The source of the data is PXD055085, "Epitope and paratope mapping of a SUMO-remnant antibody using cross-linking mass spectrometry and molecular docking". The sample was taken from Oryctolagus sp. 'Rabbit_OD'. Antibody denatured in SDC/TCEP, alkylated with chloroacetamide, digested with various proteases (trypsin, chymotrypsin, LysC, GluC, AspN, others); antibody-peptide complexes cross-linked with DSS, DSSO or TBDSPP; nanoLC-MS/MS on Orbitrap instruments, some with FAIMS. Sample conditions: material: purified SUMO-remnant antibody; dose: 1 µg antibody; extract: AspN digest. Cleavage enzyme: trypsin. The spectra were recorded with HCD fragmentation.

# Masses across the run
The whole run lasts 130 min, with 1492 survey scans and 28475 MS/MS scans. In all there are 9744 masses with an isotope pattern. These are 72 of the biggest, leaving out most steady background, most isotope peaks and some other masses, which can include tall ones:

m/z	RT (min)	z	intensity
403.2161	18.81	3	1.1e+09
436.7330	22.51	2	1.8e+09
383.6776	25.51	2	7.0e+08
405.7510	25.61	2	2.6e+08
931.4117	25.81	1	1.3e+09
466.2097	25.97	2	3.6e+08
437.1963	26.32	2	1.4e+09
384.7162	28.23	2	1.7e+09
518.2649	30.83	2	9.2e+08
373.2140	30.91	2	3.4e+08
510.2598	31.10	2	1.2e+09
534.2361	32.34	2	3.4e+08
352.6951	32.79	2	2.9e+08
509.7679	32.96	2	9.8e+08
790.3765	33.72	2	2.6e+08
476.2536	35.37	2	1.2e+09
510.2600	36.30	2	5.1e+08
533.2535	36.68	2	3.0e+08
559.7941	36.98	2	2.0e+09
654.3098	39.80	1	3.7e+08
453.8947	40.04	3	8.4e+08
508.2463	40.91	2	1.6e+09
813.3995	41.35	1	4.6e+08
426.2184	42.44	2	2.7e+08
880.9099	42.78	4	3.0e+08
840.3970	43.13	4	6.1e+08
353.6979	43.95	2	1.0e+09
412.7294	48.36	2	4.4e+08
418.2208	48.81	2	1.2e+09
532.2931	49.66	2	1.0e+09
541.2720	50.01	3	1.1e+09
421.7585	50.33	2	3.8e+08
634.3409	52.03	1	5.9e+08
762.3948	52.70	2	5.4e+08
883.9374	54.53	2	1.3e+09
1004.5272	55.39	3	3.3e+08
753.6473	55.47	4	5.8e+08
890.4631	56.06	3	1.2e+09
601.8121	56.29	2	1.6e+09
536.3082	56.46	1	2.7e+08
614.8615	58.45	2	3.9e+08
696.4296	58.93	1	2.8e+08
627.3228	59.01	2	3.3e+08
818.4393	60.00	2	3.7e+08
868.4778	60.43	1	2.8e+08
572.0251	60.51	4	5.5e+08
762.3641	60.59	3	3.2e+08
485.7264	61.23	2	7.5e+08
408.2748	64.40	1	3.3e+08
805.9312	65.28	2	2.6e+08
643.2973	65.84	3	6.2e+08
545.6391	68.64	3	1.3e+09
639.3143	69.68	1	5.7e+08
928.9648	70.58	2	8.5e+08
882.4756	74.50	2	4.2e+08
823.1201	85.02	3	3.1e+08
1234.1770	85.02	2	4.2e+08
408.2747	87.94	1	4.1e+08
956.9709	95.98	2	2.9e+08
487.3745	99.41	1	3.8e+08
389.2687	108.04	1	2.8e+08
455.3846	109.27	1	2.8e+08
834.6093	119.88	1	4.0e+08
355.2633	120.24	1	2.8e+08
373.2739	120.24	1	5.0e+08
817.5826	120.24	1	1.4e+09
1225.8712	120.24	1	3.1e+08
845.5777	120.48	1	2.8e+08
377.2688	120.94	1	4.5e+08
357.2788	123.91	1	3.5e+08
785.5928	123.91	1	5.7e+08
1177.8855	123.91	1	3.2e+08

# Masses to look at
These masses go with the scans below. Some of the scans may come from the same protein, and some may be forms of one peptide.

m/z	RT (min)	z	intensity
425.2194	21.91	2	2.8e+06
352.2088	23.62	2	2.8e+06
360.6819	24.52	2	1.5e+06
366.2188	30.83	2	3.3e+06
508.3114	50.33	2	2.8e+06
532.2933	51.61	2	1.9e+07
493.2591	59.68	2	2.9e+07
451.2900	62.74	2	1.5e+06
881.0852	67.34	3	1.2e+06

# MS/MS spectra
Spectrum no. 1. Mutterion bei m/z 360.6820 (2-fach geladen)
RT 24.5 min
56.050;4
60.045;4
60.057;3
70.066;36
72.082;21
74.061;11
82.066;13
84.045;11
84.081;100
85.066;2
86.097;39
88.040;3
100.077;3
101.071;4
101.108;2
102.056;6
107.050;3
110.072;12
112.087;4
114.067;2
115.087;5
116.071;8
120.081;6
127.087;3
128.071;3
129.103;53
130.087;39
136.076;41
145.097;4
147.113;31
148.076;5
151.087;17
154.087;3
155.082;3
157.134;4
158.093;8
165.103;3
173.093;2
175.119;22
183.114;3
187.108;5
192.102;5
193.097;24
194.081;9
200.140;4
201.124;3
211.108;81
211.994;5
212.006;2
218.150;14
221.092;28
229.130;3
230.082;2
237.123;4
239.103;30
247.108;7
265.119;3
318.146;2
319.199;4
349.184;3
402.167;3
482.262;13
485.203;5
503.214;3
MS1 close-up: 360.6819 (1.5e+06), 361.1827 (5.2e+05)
Interpreted peaks: no assignments
Proposed sequence: not identified

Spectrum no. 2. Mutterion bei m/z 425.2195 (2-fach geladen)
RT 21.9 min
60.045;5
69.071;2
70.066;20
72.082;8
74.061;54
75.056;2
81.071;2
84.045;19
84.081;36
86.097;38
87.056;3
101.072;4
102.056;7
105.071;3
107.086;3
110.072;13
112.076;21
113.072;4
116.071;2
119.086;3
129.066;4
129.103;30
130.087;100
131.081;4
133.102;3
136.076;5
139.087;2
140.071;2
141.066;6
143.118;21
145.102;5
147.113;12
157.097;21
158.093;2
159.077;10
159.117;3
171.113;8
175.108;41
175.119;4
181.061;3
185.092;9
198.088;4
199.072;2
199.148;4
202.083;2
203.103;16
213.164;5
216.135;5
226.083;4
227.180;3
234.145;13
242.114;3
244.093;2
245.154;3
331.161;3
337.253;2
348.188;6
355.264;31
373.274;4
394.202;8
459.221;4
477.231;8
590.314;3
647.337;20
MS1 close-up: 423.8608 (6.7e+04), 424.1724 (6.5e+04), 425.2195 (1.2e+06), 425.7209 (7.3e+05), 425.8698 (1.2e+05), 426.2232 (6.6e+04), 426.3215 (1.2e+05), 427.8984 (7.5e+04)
Interpreted peaks: 147.113 = y1+ | 234.145 = y2+ | 348.188 = y3+ | 477.231 = y4+ | 590.314 = y5+ | 647.337 = y6+ | 203.103 = b2+ | 129.103 = y1-H2O+ | 130.087 = y1-NH3+ | 216.135 = y2-H2O+ | 331.161 = y3-NH3+ | 459.221 = y4-H2O+ | 185.092 = b2-H2O+ | 242.114 = b3-H2O+ | 74.061 = a1+ | 175.108 = a2+ | 131.081 = int TG-CO | 141.066 = int TG-H2O | 143.118 = int GI-CO | 159.077 = int TG | 171.113 = int GI | 202.083 = int NS | 226.083 = int EN-H2O | 244.093 = int EN | 60.045 = immonium S | 84.045 = immonium E-H2O | 84.081 = immonium K-NH3 | 86.097 = immonium L/I | 87.056 = immonium N | 102.056 = immonium E
Proposed sequence: TTGIENSK
Probability correct: 99%
Source protein: IgM light chain (A0A1Y1B9K3, Oryctolagus cuniculus)

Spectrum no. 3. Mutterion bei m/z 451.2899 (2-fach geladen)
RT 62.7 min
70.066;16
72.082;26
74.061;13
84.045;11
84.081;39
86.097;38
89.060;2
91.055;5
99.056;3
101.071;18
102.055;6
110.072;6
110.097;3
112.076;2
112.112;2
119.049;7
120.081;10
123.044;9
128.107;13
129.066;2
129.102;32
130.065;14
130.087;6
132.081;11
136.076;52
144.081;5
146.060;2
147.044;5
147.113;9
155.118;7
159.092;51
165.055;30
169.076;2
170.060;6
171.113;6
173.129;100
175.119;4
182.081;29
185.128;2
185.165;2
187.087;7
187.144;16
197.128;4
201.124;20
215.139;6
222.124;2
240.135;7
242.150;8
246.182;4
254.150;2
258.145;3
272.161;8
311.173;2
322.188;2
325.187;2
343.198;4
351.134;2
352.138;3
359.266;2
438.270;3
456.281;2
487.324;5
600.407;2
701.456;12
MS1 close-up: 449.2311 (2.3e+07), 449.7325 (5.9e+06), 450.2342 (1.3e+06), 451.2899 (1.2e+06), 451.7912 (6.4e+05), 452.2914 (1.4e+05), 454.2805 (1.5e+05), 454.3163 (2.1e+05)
Interpreted peaks: 147.113 = y1+ | 246.182 = y2+ | 359.266 = y3+ | 487.324 = y4+ | 600.407 = y5+ | 701.456 = y6+ | 201.124 = b2+ | 129.102 = y1-H2O+ | 130.087 = y1-NH3+ | 173.129 = a2+ | 325.187 = int TLQ-H2O | 343.198 = int TLQ | 456.281 = int TLQL | 72.082 = immonium V | 74.061 = immonium T | 84.045 = immonium Q-NH3 | 84.081 = immonium K-NH3 | 86.097 = immonium L/I | 101.071 = immonium Q
Proposed sequence: LSTLQLVK
Probability correct: 99%
Source protein: Spermatogenesis associated 7 (SPATA7, G1SGN7, Oryctolagus cuniculus)

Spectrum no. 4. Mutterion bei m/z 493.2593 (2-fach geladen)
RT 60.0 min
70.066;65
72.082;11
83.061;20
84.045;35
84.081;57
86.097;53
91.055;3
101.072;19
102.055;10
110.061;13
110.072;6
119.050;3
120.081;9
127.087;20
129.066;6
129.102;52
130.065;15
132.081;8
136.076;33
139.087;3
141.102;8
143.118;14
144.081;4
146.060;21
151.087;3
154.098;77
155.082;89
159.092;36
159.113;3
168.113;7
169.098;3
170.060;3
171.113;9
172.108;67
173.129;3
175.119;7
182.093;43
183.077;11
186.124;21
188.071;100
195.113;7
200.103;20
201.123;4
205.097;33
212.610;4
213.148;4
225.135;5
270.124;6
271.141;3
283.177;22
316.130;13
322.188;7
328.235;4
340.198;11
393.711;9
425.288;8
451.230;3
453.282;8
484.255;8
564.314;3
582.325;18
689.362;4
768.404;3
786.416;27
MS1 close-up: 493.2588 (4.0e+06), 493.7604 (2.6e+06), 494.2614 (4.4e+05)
Interpreted peaks: 205.097 = y1+ | 689.362 = y6+ | 786.416 = y7+ | 393.711 = y7++ | 200.103 = b2+ | 316.130 = y2-H2O+ | 768.404 = y7-H2O+ | 182.093 = b2-H2O+ | 183.077 = b2-NH3+ | 101.072 = a1+ | 172.108 = a2+ | 484.255 = parent-H2O++ | 283.177 = int PGK | 340.198 = int PGKG | 453.282 = int PGKGL | 582.325 = int PGKGLE | 70.066 = immonium P | 84.045 = immonium E-H2O | 84.081 = immonium K-NH3 | 86.097 = immonium L/I | 102.055 = immonium E | 159.092 = immonium W
Proposed sequence: QAPGKGLEW
Probability correct: 35%
Other possibilities: something else (prob. 65%)
Source protein: IgG heavy chain VDJ region (A0A1Y1B9R2, Oryctolagus cuniculus), if the peptide is right

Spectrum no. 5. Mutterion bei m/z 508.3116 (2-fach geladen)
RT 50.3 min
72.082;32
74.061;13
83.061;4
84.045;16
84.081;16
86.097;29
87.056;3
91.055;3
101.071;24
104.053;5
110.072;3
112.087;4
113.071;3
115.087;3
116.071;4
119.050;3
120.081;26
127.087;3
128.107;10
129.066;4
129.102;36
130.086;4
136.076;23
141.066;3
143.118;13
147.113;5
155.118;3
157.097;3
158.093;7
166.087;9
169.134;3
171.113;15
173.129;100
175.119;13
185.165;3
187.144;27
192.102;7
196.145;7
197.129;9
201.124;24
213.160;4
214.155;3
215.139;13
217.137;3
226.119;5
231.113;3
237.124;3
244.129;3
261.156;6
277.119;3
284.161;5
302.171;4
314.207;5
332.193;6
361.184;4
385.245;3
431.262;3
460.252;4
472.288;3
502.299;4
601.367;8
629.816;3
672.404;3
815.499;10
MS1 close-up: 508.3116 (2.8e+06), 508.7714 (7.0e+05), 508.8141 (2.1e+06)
Interpreted peaks: 261.156 = y2+ | 601.367 = y5+ | 815.499 = y7+ | 201.124 = b2+ | 302.171 = b3+ | 244.129 = y2-NH3+ | 284.161 = b3-H2O+ | 173.129 = a2+ | 72.082 = immonium V | 74.061 = immonium T | 84.045 = immonium Q-NH3 | 84.081 = immonium K-NH3 | 86.097 = immonium L/I | 87.056 = immonium N | 101.071 = immonium Q
Proposed sequence: LSTLQLVKN
Probability correct: 35%
Other possibilities: something else (prob. 65%)
Source protein: Spermatogenesis associated 7 (SPATA7, G1SGN7, Oryctolagus cuniculus), if the peptide is right

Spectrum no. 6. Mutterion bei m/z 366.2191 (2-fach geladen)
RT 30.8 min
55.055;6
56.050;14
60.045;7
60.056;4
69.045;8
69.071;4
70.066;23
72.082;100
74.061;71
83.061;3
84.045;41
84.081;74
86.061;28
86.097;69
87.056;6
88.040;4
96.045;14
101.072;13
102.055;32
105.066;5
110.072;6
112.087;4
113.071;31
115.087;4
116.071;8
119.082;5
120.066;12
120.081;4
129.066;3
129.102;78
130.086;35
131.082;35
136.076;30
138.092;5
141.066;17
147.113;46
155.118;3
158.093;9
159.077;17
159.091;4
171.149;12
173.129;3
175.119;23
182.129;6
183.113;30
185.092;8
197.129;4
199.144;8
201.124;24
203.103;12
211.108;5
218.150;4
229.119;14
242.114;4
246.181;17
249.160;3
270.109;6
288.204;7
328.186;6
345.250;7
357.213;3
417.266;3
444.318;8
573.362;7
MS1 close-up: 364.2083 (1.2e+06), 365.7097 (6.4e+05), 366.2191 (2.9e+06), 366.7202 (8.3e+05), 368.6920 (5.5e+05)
Interpreted peaks: 147.113 = y1+ | 246.181 = y2+ | 345.250 = y3+ | 444.318 = y4+ | 573.362 = y5+ | 159.077 = b2+ | 129.102 = y1-H2O+ | 130.086 = y1-NH3+ | 141.066 = b2-H2O+ | 270.109 = b3-H2O+ | 131.082 = a2+ | 357.213 = parent-H2O++ | 328.186 = int EVV | 72.082 = immonium V | 74.061 = immonium T | 84.045 = immonium E-H2O | 84.081 = immonium K-NH3 | 102.055 = immonium E
Proposed sequence: GTEVVVK
Probability correct: 99%
Source protein: IgM light chain (A0A1Y1B9K3, Oryctolagus cuniculus)

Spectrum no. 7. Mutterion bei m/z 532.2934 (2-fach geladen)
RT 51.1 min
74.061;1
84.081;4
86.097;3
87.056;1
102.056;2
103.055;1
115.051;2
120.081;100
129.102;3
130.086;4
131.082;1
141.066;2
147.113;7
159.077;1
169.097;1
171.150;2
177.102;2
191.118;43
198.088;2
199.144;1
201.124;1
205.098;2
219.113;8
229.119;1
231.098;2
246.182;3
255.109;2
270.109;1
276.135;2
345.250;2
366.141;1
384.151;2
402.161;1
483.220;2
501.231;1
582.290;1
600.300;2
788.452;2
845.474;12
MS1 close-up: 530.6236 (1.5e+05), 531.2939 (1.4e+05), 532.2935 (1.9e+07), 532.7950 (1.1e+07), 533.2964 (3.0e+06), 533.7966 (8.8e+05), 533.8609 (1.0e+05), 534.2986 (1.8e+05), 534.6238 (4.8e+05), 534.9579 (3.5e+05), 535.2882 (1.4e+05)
Against scan 6, the neutral mass is about 332.15 Da heavier. Shared peaks include scan 6's y1+, y2+ and y3+.
Interpreted peaks: 147.113 = y1+ | 246.182 = y2+ | 345.250 = y3+ | 788.452 = y8+ | 845.474 = y9+ | 219.113 = b2+ | 276.135 = b3+ | 129.102 = y1-H2O+ | 130.086 = y1-NH3+ | 191.118 = a2+ | 87.056 = int GG-CO | 115.051 = int GG | 131.082 = int GT-CO | 141.066 = int GT-H2O | 159.077 = int GT | 171.150 = int VV-CO | 177.102 = int FG-CO | 199.144 = int VV | 201.124 = int EV-CO | 205.098 = int FG | 229.119 = int EV | 231.098 = int TE | 74.061 = immonium T | 84.081 = immonium K-NH3 | 102.056 = immonium E | 120.081 = immonium F
Proposed sequence: AFGGGTEVVVK
Probability correct: 98%
Source protein: IgM light chain (A0A1Y1B9K3, Oryctolagus cuniculus)

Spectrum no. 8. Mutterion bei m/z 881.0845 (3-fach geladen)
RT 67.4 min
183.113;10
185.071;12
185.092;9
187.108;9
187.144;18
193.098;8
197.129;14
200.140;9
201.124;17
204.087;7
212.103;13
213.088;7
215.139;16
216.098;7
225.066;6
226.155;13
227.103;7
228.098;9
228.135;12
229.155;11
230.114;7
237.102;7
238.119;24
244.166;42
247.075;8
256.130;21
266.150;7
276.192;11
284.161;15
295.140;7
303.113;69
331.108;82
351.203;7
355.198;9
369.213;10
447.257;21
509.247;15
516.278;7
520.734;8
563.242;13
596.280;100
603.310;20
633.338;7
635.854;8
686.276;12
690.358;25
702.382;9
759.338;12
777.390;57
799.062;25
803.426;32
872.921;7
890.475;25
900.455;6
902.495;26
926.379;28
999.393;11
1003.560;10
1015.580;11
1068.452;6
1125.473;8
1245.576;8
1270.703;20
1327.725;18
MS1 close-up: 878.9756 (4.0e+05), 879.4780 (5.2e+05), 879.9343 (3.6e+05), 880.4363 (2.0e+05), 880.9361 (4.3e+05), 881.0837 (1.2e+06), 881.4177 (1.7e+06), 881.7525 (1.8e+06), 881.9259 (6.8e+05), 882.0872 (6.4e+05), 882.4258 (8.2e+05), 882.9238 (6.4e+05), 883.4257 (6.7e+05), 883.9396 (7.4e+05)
Interpreted peaks: 244.166 = y2+ | 516.278 = y5+ | 603.310 = y6+ | 702.382 = y7+ | 803.426 = y8+ | 902.495 = y9+ | 1015.580 = y10+ | 1270.703 = y13+ | 635.854 = y13++ | 1327.725 = y14+ | 226.155 = y2-H2O+ | 355.198 = y3-NH3+
Proposed sequence: WSGGSDYFDLWGPGTLVTVSSGQPK
Probability correct: 90%
Source protein: IgG heavy chain VDJ region (A0A1Y1BBQ1, Oryctolagus cuniculus)

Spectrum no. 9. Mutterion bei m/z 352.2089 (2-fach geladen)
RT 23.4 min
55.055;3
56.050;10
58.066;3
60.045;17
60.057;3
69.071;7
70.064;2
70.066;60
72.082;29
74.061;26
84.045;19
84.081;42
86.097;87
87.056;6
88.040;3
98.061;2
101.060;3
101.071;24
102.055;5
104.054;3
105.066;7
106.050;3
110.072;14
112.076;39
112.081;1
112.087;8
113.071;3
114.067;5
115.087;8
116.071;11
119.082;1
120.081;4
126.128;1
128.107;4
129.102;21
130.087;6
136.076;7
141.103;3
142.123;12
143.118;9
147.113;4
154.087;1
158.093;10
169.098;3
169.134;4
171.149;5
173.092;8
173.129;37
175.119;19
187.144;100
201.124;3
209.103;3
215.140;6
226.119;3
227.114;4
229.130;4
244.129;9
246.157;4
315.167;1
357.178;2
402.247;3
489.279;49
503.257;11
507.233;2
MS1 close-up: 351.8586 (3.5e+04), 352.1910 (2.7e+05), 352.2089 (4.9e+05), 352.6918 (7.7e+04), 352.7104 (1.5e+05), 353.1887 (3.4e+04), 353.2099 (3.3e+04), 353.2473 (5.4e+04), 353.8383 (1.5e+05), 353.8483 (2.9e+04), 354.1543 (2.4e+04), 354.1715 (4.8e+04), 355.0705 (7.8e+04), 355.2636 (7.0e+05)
Interpreted peaks: no assignments
Proposed sequence: unidentified

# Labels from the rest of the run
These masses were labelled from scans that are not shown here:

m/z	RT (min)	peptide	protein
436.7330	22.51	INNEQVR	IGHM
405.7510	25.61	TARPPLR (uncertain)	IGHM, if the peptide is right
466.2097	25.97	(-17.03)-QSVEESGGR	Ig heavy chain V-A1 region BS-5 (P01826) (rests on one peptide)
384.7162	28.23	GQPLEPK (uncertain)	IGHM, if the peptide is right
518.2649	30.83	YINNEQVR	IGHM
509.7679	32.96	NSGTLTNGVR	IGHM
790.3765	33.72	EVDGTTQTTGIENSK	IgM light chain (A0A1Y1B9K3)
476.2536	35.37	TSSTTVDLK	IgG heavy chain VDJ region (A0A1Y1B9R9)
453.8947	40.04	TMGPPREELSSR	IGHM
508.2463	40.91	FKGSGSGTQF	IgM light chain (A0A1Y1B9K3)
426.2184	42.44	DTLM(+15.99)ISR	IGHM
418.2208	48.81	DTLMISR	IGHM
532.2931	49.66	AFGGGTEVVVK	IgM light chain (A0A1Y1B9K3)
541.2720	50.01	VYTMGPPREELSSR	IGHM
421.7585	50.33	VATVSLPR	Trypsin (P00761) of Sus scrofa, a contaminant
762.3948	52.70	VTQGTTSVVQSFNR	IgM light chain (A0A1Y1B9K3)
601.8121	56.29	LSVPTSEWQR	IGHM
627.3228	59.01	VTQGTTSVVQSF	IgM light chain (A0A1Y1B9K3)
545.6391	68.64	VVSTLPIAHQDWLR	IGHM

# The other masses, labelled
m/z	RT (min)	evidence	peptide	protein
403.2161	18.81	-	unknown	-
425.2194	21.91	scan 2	TTGIENSK	IgM light chain (A0A1Y1B9K3)
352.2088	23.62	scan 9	unknown	-
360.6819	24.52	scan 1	unknown	-
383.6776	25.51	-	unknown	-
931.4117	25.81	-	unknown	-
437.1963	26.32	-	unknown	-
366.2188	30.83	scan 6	GTEVVVK	IgM light chain (A0A1Y1B9K3)
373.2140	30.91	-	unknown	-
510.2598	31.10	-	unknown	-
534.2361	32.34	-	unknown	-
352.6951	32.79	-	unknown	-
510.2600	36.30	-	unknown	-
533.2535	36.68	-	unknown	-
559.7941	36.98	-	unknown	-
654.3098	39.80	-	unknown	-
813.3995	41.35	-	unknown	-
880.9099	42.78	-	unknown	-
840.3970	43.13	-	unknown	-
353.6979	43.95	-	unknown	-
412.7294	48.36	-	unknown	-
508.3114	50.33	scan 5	LSTLQLVKN (only a guess)	SPATA7, if the peptide is right
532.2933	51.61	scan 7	AFGGGTEVVVK	IgM light chain (A0A1Y1B9K3)
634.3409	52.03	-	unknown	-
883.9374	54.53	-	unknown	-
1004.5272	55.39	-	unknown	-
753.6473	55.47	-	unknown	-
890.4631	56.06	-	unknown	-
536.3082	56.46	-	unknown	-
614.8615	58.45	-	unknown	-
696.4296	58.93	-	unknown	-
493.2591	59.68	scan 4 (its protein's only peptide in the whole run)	QAPGKGLEW (only a guess)	IgG heavy chain VDJ region (A0A1Y1B9R2), if the peptide is right (rests on one peptide)
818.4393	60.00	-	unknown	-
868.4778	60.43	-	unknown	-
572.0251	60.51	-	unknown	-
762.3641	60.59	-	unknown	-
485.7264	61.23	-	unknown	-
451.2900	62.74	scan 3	LSTLQLVK	SPATA7
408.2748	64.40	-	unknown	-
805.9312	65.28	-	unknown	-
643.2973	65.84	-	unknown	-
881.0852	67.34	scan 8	WSGGSDYFDLWGPGTLVTVSSGQPK	IgG heavy chain VDJ region (A0A1Y1BBQ1)
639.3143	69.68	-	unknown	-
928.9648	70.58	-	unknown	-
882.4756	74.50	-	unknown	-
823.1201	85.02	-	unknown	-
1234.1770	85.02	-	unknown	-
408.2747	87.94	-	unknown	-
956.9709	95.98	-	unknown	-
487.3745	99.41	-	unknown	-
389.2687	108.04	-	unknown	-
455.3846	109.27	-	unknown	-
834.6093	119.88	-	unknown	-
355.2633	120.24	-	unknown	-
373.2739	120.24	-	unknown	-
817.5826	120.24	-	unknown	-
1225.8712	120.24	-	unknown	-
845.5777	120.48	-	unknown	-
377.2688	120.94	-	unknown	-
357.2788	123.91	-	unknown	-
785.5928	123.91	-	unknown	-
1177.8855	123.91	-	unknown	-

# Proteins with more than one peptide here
- Scans 2, 6 and 7: 3 peptides of IgM light chain (A0A1Y1B9K3, Oryctolagus cuniculus). These scans cover residues 102-112 and 160-167 of its 216 residues.